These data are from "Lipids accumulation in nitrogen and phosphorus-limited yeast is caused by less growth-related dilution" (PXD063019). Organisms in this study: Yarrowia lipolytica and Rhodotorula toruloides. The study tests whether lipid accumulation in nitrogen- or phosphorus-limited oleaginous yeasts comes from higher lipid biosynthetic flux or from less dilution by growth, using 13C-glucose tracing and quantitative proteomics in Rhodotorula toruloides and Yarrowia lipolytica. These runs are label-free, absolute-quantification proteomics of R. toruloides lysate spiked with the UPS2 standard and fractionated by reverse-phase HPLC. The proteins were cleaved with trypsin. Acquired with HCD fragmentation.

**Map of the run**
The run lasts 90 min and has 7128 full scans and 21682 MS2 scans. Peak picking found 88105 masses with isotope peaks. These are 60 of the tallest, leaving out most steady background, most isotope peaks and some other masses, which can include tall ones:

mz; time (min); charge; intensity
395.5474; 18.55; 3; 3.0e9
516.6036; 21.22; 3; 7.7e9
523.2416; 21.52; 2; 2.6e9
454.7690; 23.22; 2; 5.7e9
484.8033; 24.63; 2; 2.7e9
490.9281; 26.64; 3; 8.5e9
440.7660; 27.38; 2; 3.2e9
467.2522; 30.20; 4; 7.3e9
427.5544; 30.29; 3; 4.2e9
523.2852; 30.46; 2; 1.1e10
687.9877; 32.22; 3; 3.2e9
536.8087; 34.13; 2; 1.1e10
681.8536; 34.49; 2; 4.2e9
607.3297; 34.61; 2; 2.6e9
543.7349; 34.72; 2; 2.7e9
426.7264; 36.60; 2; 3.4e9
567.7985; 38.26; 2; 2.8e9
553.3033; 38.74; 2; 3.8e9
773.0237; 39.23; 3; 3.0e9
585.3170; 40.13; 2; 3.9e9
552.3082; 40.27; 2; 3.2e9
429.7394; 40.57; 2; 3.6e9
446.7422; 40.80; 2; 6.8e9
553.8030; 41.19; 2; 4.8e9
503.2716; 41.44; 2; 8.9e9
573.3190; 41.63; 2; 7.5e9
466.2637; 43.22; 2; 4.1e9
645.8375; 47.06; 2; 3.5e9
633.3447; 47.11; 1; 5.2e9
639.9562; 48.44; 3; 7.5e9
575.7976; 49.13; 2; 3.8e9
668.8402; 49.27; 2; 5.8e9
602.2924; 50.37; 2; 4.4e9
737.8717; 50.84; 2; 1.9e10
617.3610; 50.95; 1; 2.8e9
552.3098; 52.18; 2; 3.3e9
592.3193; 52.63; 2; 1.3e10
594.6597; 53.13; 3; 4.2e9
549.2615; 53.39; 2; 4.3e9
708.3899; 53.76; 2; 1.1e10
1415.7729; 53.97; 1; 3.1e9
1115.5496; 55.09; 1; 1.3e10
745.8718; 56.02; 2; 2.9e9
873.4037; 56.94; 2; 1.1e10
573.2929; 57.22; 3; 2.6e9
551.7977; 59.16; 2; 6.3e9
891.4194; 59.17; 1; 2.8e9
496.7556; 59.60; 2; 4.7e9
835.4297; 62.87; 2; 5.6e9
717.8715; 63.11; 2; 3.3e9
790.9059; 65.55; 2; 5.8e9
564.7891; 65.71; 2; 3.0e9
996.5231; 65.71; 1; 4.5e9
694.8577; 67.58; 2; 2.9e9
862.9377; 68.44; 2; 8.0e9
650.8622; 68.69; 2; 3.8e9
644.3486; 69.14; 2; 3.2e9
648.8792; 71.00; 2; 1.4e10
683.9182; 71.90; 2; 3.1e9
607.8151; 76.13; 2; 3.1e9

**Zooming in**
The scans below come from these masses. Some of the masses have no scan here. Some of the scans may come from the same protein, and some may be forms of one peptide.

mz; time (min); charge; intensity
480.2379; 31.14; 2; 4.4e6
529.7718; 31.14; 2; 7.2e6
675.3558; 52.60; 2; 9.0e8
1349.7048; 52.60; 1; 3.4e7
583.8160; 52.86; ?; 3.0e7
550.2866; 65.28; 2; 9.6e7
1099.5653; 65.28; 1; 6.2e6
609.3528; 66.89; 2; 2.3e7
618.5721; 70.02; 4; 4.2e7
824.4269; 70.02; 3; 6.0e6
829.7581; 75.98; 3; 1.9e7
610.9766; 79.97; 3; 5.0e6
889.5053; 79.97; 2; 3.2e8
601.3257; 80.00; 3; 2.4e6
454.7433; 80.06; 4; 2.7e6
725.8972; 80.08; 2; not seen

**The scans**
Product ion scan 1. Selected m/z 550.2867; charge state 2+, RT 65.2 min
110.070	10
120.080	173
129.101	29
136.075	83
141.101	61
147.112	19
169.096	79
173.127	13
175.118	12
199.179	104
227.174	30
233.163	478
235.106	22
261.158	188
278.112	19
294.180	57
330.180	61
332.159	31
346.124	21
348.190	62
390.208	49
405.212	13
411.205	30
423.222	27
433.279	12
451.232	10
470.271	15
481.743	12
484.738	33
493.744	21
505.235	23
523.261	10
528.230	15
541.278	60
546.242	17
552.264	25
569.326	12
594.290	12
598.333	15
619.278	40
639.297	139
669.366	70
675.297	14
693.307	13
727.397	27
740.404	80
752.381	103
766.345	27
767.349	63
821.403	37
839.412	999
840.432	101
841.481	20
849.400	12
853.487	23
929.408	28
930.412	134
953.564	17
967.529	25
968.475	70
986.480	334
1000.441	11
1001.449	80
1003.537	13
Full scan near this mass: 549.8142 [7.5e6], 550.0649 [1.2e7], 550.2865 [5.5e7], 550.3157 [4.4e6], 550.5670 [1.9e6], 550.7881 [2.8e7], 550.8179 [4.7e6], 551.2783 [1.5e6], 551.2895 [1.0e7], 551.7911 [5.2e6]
Proposed sequence: IFSLSEEFK
Probability correct: 99%
From: RNA helicase (AAT19DRAFT_11595, A0A2S9ZW09)
Marked peaks: 120.08 imm(F), 129.10 y1-H2O+, 147.11 y1+, 233.16 a2+, 235.11 internal-FS, 261.16 b2+, 294.18 y2+, 330.18 b3-H2O+, 346.12 internal-SEE, 348.19 b3+, 405.21 y3-H2O+, 411.21 y7-H2O++, 423.22 y3+, 484.74 y8-H2O++, 493.74 y8++, 541.28 precursor-H2O++, 552.26 y4+, 639.30 y5+, 752.38 y6+, 821.40 y7-H2O+, 839.41 y7+, 968.48 y8-H2O+, 986.48 y8+

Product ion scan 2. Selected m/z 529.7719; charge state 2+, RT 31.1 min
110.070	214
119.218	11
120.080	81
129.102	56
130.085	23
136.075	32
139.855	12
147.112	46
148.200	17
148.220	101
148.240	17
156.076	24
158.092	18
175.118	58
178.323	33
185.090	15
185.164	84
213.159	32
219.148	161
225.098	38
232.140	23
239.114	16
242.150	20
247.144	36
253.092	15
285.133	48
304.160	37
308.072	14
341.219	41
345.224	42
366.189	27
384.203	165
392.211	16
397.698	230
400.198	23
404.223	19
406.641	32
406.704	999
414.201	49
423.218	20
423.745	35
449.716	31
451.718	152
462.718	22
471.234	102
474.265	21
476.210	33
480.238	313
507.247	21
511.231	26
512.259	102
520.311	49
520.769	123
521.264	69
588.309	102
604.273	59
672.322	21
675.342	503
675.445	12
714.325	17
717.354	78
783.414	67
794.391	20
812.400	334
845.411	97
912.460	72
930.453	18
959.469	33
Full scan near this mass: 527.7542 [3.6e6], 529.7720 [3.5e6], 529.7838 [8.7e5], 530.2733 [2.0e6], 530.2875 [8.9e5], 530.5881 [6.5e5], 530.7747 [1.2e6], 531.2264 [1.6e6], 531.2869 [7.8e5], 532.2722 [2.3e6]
Proposed sequence: VFHSNELGR
Probability correct: 99%
From: RNA helicase (AAT19DRAFT_11595, A0A2S9ZW09)
Marked peaks: 110.07 imm(H), 120.08 imm(F), 158.09 y1-NH3+, 175.12 y1+, 219.15 a2+, 225.10 internal-HS, 232.14 y2+, 247.14 b2+, 285.13 internal-FH, 345.22 y3+, 366.19 b3-H2O+, 384.20 b3+, 397.70 y7-H2O++, 406.70 y7++, 414.20 b7++, 471.23 b4+, 474.27 y4+, 480.24 y8++, 520.77 precursor-H2O++, 521.26 precursor-NH3++, 588.31 y5+, 675.34 y6+, 714.33 b6+, 794.39 y7-H2O+, 812.40 y7+, 959.47 y8+

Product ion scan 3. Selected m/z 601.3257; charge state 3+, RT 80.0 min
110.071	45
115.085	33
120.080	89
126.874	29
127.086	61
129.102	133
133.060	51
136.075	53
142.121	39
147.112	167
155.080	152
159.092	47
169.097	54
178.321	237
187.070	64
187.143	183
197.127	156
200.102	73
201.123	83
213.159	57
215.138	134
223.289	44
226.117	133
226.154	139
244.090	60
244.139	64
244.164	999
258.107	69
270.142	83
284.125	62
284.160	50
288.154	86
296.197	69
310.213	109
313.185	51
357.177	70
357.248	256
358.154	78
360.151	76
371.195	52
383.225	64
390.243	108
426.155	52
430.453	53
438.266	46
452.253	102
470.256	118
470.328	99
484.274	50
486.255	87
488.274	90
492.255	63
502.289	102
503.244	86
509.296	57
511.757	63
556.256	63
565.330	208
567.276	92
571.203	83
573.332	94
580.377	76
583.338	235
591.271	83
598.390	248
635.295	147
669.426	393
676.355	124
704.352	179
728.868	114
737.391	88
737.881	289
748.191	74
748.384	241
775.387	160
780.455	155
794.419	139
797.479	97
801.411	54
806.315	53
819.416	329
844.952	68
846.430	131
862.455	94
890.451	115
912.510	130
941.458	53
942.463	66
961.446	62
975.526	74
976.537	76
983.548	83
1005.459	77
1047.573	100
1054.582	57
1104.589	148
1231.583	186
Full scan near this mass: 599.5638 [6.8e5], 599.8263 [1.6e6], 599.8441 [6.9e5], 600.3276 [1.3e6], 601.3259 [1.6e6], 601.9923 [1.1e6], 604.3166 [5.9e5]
Proposed sequence: LTLPADLAADQAQILPK + an aluminium ion in place of three protons (+23.958 Da) (site open)
Probability correct: 90%
From: RNA helicase (AAT19DRAFT_11595, A0A2S9ZW09)
Marked peaks: 129.10 y1-H2O+, 147.11 y1+, 169.10 internal-PA, 187.07 internal-AD, 187.14 a2+, 197.13 b2-H2O+, 200.10 internal-QA, 215.14 b2+, 226.15 y2-H2O+, 244.09 internal-DQ, 244.16 y2+, 258.11 internal-AAD, 310.21 b3-H2O+, 313.19 internal-AQI, 357.25 y3+, 383.23 internal-TLPA, 470.33 y4+, 492.26 y14+++, 598.39 y5+, 635.30 b6+, 669.43 y6+, 728.87 y14-H2O++, 737.88 y14++, 748.38 b7+, 780.46 y7-NH3+, 794.42 y15++, 797.48 y7+, 801.41 b8-H2O+, 819.42 b8+, 862.46 a9+, 890.45 b9+, 912.51 y8+, 983.55 y9+, 1054.58 y10+

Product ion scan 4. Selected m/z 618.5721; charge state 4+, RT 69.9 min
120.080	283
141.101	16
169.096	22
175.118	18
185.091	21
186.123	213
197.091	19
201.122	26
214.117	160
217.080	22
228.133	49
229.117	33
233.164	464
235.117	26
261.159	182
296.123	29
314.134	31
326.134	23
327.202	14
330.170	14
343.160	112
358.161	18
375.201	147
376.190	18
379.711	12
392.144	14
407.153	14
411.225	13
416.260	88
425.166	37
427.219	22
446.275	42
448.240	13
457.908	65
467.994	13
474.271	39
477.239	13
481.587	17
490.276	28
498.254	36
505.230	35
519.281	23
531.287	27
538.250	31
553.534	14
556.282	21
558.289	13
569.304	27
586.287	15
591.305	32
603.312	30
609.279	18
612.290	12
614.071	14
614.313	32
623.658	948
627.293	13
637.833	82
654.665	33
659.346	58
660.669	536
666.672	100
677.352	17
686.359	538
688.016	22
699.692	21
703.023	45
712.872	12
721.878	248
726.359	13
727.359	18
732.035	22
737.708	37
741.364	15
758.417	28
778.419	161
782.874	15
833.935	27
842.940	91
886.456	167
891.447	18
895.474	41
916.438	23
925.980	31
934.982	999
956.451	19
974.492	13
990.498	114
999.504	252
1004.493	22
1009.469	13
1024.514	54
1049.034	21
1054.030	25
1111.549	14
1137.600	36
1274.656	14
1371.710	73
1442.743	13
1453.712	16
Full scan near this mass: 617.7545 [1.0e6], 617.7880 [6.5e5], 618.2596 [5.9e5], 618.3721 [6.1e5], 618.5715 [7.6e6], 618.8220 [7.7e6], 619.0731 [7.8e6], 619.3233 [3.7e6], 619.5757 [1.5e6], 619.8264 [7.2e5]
Proposed sequence: FLNVEPSELAPHLEHVQDAGLR
Probability correct: 99%
From: RNA helicase (AAT19DRAFT_11595, A0A2S9ZW09)
Marked peaks: 120.08 imm(F), 141.10 internal-AP-CO, 169.10 internal-AP, 175.12 y1+, 185.09 internal-PS, 186.12 internal-NV-CO, 201.12 internal-VE-CO, 214.12 internal-NV, 217.08 internal-SE, 228.13 internal-LN, 229.12 internal-VE, 233.16 a2+, 235.12 internal-PH, 261.16 b2+, 296.12 internal-EPS-H2O, 314.13 internal-EPS, 327.20 internal-LNV, 343.16 internal-NVE, 375.20 b3+, 379.71 y7++, 411.23 internal-ELAP, 416.26 y4+, 427.22 internal-PSEL, 446.28 a4+, 448.24 y8++, 457.91 y12+++, 474.27 b4+, 481.59 y13+++, 498.25 internal-PSELA, 519.28 y14+++, 531.29 y5+, 553.53 y20++++, 569.30 y10++, 586.29 b5-NH3+, 591.31 y16+++, 603.31 b5+, 614.07 precursor-H2O++++, 614.31 precursor-NH3++++, 623.66 y17+++, 637.83 y11++, 659.35 y6+, 666.67 y18+++, 677.35 y12-H2O++, 686.36 y12++, 699.69 y19+++, 712.87 y13-H2O++, 721.88 y13++, 737.71 y20+++, 758.42 y7+, 778.42 y14++, 833.94 y15-H2O++, 842.94 y15++, 886.46 y16++, 895.47 y8+, 916.44 b8+, 925.98 y17-H2O++, 934.98 y17++, 990.50 y18-H2O++, 999.50 y18++, 1024.51 y9+, 1049.03 y19++, 1137.60 y10+, 1274.66 y11+, 1371.71 y12+, 1442.74 y13+

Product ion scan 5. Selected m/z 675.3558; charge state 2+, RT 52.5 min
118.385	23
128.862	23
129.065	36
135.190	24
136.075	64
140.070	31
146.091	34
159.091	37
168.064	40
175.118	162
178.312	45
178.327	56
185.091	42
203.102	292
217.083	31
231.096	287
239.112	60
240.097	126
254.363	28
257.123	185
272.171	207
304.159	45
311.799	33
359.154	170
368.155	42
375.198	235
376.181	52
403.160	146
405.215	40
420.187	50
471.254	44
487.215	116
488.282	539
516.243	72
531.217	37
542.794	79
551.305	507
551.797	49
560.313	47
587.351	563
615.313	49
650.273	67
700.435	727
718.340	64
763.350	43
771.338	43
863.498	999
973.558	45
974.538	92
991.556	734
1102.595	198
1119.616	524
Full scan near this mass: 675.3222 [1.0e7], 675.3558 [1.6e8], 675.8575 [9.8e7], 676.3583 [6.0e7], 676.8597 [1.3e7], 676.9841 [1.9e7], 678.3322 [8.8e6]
Proposed sequence: TEQQYLVLAER
Probability correct: 99%
From: RNA helicase (AAT19DRAFT_11595, A0A2S9ZW09)
Marked peaks: 136.08 imm(Y), 175.12 y1+, 203.10 a2+, 231.10 b2+, 257.12 internal-QQ, 304.16 y2+, 359.15 b3+, 375.20 y3+, 405.22 internal-QYL, 420.19 internal-QQY, 471.25 y4-NH3+, 487.22 b4+, 488.28 y4+, 551.31 y9-H2O++, 551.80 y9-NH3++, 560.31 y9++, 587.35 y5+, 650.27 b5+, 700.44 y6+, 763.35 b6+, 863.50 y7+, 973.56 y8-H2O+, 974.54 y8-NH3+, 991.56 y8+, 1102.60 y9-NH3+, 1119.62 y9+

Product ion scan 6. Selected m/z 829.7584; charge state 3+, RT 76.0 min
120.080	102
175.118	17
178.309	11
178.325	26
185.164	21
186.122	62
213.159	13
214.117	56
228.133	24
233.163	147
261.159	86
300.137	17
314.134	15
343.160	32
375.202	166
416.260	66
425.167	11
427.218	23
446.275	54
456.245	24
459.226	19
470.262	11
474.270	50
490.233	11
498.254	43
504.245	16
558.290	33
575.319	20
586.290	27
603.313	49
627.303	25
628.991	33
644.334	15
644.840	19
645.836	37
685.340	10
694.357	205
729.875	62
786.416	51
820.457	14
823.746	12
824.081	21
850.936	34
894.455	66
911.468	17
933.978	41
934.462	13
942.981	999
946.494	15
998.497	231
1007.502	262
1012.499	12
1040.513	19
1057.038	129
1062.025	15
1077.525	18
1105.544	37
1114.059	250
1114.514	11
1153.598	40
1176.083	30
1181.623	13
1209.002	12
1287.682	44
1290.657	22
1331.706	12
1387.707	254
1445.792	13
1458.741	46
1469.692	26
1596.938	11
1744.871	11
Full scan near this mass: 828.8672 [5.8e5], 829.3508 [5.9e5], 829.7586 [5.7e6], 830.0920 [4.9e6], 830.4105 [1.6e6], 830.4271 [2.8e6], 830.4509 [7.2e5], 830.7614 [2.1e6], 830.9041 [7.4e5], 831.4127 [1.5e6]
Compared with scan 4, the neutral mass is about 15.99 Da heavier. Shared peaks include that scan's b2+, b3+, b4+, b5+, y1+ and y4+. Moved by the same mass, divided by the ion's charge: scan 4's y8+ to 911.47, y9+ to 1040.51, y10+ to 1153.60, y11+ to 1290.66, y11++ to 645.84.
Proposed sequence: FLNVEPSELAPHLEH(+15.99)VQDAGLR
Probability correct: 70%
Not ruled out: other (confidence 30%)
From: RNA helicase (AAT19DRAFT_11595, A0A2S9ZW09), if the peptide is right
Marked peaks: 120.08 imm(F), 175.12 y1+, 186.12 internal-NV-CO, 214.12 internal-NV, 228.13 internal-LN, 233.16 a2+, 261.16 b2+, 314.13 internal-EPS, 343.16 internal-NVE, 375.20 b3+, 416.26 y4+, 427.22 internal-PSEL, 446.28 a4+, 456.25 internal-LNVE, 474.27 b4+, 498.25 internal-PSELA, 575.32 a5+, 586.29 b5-NH3+, 603.31 b5+, 645.84 y11++, 694.36 y12++, 729.88 y13++, 786.42 y14++, 823.75 precursor-H2O+++, 824.08 precursor-NH3+++, 850.94 y15++, 894.46 y16++, 911.47 y8+, 933.98 y17-H2O++, 934.46 y17-NH3++, 942.98 y17++, 998.50 y18-H2O++, 1007.50 y18++, 1012.50 b9-NH3+, 1040.51 y9+, 1057.04 y19++, 1105.54 y20-NH3++, 1114.06 y20++, 1153.60 y10+, 1290.66 y11+, 1387.71 y12+, 1458.74 y13+

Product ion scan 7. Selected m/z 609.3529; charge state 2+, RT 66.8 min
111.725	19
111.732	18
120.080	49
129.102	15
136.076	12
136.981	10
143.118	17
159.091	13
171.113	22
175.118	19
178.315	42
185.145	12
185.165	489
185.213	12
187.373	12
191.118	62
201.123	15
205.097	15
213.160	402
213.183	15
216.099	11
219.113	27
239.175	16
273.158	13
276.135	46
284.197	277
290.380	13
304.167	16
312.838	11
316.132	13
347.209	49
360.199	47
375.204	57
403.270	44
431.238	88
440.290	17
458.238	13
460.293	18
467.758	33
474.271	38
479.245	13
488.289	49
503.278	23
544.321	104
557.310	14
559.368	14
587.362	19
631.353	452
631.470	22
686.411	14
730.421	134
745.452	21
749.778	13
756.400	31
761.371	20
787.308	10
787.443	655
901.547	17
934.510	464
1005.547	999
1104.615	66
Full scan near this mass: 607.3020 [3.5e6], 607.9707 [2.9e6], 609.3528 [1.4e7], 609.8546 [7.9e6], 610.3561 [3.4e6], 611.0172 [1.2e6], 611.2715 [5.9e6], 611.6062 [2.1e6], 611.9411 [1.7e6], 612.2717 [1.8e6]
Proposed sequence: IVAFGVSLANAR
Probability correct: 99%
From: RNA helicase (AAT19DRAFT_11595, A0A2S9ZW09)
Marked peaks: 120.08 imm(F), 143.12 internal-VA-CO, 171.11 internal-VA, 175.12 y1+, 185.17 a2+, 191.12 internal-AF-CO, 201.12 internal-SL, 205.10 internal-FG, 213.16 b2+, 219.11 internal-AF, 276.14 internal-AFG, 284.20 b3+, 304.17 internal-FGV, 360.20 y3+, 375.20 internal-VAFG, 431.24 y4+, 460.29 a5+, 467.76 y9++, 488.29 b5+, 503.28 y10++, 544.32 y5+, 631.35 y6+, 730.42 y7+, 787.44 y8+, 934.51 y9+, 1005.55 y10+, 1104.62 y11+

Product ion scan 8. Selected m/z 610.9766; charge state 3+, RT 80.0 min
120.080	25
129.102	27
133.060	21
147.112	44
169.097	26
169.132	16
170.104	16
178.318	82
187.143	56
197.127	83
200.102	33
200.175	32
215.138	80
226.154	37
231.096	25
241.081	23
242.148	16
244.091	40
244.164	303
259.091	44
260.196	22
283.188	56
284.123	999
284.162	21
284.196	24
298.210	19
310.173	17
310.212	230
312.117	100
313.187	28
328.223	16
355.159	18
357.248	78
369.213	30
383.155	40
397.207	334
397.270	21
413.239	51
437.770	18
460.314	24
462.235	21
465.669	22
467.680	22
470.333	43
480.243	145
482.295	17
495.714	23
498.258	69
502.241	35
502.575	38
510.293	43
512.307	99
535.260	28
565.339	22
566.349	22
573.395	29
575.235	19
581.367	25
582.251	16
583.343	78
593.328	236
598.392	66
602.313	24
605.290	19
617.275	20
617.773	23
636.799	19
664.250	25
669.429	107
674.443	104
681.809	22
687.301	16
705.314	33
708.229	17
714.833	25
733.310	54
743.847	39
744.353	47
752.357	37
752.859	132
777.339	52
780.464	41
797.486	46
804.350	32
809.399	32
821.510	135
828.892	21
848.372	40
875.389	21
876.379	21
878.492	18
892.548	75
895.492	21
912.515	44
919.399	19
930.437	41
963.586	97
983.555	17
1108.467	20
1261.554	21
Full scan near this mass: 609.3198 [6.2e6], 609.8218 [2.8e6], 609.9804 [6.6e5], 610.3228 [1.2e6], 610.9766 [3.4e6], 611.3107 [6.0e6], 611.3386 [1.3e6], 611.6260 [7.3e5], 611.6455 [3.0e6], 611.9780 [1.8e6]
Against scan 3, this peptide measures about 28.95 Da heavier. Shared peaks include that scan's y2+, y3+, y4+, y5+, y6+, y7+, y8+ and y9+. Shifted by that mass, divided by the ion's charge: scan 3's b6+ to 664.25, b7+ to 777.34, b8+ to 848.37, b9+ to 919.40, y14++ to 752.36.
Proposed sequence: LTLPADLAADQAQILPK and an iron(III) ion in place of three protons (+52.911 Da), position not fixed by the fragments
Probability correct: 90%
From: RNA helicase (AAT19DRAFT_11595, A0A2S9ZW09)
Marked peaks: 129.10 y1-H2O+, 147.11 y1+, 187.14 a2+, 197.13 b2-H2O+, 215.14 b2+, 226.15 y2-H2O+, 244.16 y2+, 310.21 b3-H2O+, 313.19 internal-AQI, 328.22 b3+, 357.25 y3+, 470.33 y4+, 581.37 y5-NH3+, 598.39 y5+, 664.25 b6+, 669.43 y6+, 743.85 y14-NH3++, 744.35 y14-NH3++ isotope, 752.36 y14++, 777.34 b7+, 780.46 y7-NH3+, 797.49 y7+, 848.37 b8+, 895.49 y8-NH3+, 912.52 y8+, 919.40 b9+, 983.56 y9+

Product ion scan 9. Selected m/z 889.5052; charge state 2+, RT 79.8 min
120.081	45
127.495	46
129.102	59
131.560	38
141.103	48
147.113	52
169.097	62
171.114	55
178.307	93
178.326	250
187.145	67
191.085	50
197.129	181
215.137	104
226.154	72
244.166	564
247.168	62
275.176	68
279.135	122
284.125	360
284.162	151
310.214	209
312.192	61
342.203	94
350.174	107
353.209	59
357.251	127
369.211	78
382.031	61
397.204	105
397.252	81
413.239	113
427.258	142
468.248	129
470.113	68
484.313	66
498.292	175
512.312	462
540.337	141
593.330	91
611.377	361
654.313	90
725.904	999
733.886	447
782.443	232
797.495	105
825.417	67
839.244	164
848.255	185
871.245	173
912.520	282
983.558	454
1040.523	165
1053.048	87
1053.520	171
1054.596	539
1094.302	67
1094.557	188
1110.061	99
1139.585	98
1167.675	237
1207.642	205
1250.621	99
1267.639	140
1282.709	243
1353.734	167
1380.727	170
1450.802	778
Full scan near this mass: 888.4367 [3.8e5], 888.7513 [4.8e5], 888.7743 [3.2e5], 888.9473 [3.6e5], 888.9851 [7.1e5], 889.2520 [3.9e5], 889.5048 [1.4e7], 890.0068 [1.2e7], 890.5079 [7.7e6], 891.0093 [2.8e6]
Relative to scan 3, this peptide measures about 23.96 Da lighter. The peaks in common include that scan's b2+, y1+, y2+, y3+, y7+, y8+, y9+ and y10+. Moved by the same mass, divided by the ion's charge: scan 3's y14++ to 725.90, y15++ to 782.44.
Proposed sequence: LTLPADLAADQAQILPK
Probability correct: 99%
From: RNA helicase (AAT19DRAFT_11595, A0A2S9ZW09)
Marked peaks: 129.10 y1-H2O+, 141.10 internal-PA-CO, 147.11 y1+, 169.10 internal-PA, 187.15 a2+, 197.13 b2-H2O+, 215.14 b2+, 226.15 y2-H2O+, 244.17 y2+, 284.13 internal-PAD, 310.21 b3-H2O+, 312.19 internal-TLP, 357.25 y3+, 468.25 internal-PADLA, 593.33 b6-H2O+, 725.90 y14++, 782.44 y15++, 797.50 y7+, 912.52 y8+, 983.56 y9+, 1054.60 y10+, 1167.68 y11+, 1282.71 y12+, 1353.73 y13+, 1450.80 y14+

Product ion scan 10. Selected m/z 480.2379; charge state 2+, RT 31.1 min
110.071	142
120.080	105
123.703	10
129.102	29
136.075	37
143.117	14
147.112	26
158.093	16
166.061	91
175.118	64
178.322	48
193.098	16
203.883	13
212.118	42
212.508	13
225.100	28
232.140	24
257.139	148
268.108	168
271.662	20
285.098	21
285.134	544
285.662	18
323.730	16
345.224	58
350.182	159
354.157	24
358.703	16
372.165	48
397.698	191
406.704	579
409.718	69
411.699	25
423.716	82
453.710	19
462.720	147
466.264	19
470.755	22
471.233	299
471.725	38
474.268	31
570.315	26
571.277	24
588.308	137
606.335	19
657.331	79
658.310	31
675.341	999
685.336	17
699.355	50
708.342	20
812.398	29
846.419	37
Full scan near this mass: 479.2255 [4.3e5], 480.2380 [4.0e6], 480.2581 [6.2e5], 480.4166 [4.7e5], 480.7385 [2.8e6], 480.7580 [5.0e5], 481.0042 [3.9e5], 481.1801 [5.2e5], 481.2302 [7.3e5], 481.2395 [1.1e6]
Against scan 2, this peptide measures about 99.07 Da lighter. The two peak together, so the shorter may have broken off the longer in the ion source. Shared peaks include scan 2's y1+, y2+, y3+, y4+, y5+, y6+, y7+ and y7++. Shifted by that mass: that scan's b3+ to 285.13 (b2+ here), b4+ to 372.17 (b3+ here).
Proposed sequence: FHSNELGR
Probability correct: 99%
From: RNA helicase (AAT19DRAFT_11595, A0A2S9ZW09)
Marked peaks: 110.07 imm(H), 120.08 imm(F), 158.09 y1-NH3+, 175.12 y1+, 225.10 internal-HS, 232.14 y2+, 257.14 a2+, 285.13 b2+, 345.22 y3+, 354.16 b3-H2O+, 372.17 b3+, 397.70 y7-H2O++, 406.70 y7++, 471.23 precursor-H2O++, 471.73 precursor-NH3++, 474.27 y4+, 571.28 y5-NH3+, 588.31 y5+, 657.33 y6-H2O+, 658.31 y6-NH3+, 675.34 y6+, 812.40 y7+

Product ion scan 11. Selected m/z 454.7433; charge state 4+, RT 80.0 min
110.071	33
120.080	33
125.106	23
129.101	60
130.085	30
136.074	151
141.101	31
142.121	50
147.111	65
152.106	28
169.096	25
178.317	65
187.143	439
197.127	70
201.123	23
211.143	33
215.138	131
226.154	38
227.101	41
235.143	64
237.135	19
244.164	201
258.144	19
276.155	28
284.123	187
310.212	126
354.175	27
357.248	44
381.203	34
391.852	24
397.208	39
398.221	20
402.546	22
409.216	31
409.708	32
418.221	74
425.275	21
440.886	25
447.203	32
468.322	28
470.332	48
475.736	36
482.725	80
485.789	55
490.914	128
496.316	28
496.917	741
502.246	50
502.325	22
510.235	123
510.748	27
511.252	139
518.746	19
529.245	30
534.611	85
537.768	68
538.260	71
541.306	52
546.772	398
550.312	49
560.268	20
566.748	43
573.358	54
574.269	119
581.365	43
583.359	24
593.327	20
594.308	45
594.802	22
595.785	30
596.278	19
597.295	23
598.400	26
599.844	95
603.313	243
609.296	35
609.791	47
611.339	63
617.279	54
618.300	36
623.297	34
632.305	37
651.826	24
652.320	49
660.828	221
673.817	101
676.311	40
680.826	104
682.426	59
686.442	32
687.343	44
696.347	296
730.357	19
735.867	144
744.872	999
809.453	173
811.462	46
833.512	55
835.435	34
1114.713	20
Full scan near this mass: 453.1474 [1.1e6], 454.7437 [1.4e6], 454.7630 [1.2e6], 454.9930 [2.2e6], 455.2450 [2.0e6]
Proposed sequence: none found

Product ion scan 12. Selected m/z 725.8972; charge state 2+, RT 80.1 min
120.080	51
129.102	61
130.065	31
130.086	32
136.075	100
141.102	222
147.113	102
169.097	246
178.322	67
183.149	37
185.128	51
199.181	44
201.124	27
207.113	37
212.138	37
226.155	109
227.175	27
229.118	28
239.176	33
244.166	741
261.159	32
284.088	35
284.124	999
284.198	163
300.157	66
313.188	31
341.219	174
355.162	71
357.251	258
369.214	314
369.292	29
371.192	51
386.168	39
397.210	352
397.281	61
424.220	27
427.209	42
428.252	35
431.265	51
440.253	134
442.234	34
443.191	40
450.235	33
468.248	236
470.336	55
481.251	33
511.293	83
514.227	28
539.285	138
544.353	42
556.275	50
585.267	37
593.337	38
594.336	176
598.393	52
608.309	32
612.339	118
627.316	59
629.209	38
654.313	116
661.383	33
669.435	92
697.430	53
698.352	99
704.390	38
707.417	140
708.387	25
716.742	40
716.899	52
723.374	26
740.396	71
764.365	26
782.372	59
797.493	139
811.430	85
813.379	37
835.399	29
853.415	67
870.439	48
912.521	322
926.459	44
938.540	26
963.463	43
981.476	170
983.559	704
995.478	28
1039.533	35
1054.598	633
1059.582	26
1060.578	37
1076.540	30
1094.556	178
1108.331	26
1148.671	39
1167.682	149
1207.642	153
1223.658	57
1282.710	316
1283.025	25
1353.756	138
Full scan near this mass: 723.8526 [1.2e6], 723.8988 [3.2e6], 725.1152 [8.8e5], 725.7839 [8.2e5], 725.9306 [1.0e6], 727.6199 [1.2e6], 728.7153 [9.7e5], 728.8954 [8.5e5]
Relative to scan 9, the neutral mass is about 327.22 Da lighter. Shared peaks include that scan's y3+, y7+, y8+, y9+, y10+, y11+, y12+ and y13+.
Proposed sequence: PADLAADQAQILPK
Probability correct: 99%
From: RNA helicase (AAT19DRAFT_11595, A0A2S9ZW09)
Marked peaks: 129.10 y1-H2O+, 130.09 y1-NH3+, 141.10 a2+, 147.11 y1+, 169.10 b2+, 185.13 internal-LA, 199.18 internal-IL-CO, 201.12 internal-DL-CO, 226.16 y2-H2O+, 227.18 internal-IL, 229.12 internal-DL, 244.17 y2+, 284.12 b3+, 300.16 internal-ADL, 313.19 internal-AQI, 357.25 y3+, 369.21 a4+, 371.19 internal-ADLA, 386.17 internal-AADQ, 397.21 b4+, 440.25 a5+, 443.19 internal-DQAQ, 450.24 b5-H2O+, 468.25 b5+, 470.34 y4+, 511.29 a6+, 539.29 b6+, 598.39 y5+, 654.31 b7+, 669.44 y6+, 716.90 precursor-H2O++, 764.37 b8-H2O+, 782.37 b8+, 797.49 y7+, 835.40 b9-H2O+, 853.42 b9+, 912.52 y8+, 963.46 b10-H2O+, 981.48 b10+, 983.56 y9+, 1054.60 y10+, 1076.54 b11-H2O+, 1094.56 b11+, 1167.68 y11+, 1207.64 b12+, 1282.71 y12+, 1353.76 y13+

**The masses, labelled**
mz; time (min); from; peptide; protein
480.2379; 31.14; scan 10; FHSNELGR; RNA helicase (A0A2S9ZW09)
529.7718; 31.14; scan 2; VFHSNELGR; RNA helicase (A0A2S9ZW09)
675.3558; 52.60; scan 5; TEQQYLVLAER; RNA helicase (A0A2S9ZW09)
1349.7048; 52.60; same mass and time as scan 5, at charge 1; TEQQYLVLAER; RNA helicase (A0A2S9ZW09)
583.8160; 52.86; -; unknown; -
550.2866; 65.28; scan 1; IFSLSEEFK; RNA helicase (A0A2S9ZW09)
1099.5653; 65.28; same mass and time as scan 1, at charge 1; IFSLSEEFK; RNA helicase (A0A2S9ZW09)
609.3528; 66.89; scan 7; IVAFGVSLANAR; RNA helicase (A0A2S9ZW09)
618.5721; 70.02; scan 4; FLNVEPSELAPHLEHVQDAGLR; RNA helicase (A0A2S9ZW09)
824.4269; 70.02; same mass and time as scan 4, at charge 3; FLNVEPSELAPHLEHVQDAGLR; RNA helicase (A0A2S9ZW09)
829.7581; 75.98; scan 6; FLNVEPSELAPHLEH(+15.99)VQDAGLR (uncertain); RNA helicase (A0A2S9ZW09), if the peptide is right
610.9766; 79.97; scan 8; LTLPADLAADQAQILPK and an iron(III) ion in place of three protons (+52.911 Da), position not fixed by the fragments; RNA helicase (A0A2S9ZW09)
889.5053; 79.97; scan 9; LTLPADLAADQAQILPK; RNA helicase (A0A2S9ZW09)
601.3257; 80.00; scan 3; LTLPADLAADQAQILPK + an aluminium ion in place of three protons (+23.958 Da) (site open); RNA helicase (A0A2S9ZW09)
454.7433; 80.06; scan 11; unknown; -
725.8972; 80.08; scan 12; PADLAADQAQILPK; RNA helicase (A0A2S9ZW09)

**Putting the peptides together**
- Scans 1, 2, 3, 4, 5, 7, 8, 9, 10 and 12: 8 peptides of RNA helicase (AAT19DRAFT_11595, A0A2S9ZW09). These scans cover residues 1021-1029, 1060-1068, 1530-1541, 1632-1653, 1950-1966 and 2112-2122 of its 2195 residues. Scan 6 may belong here too.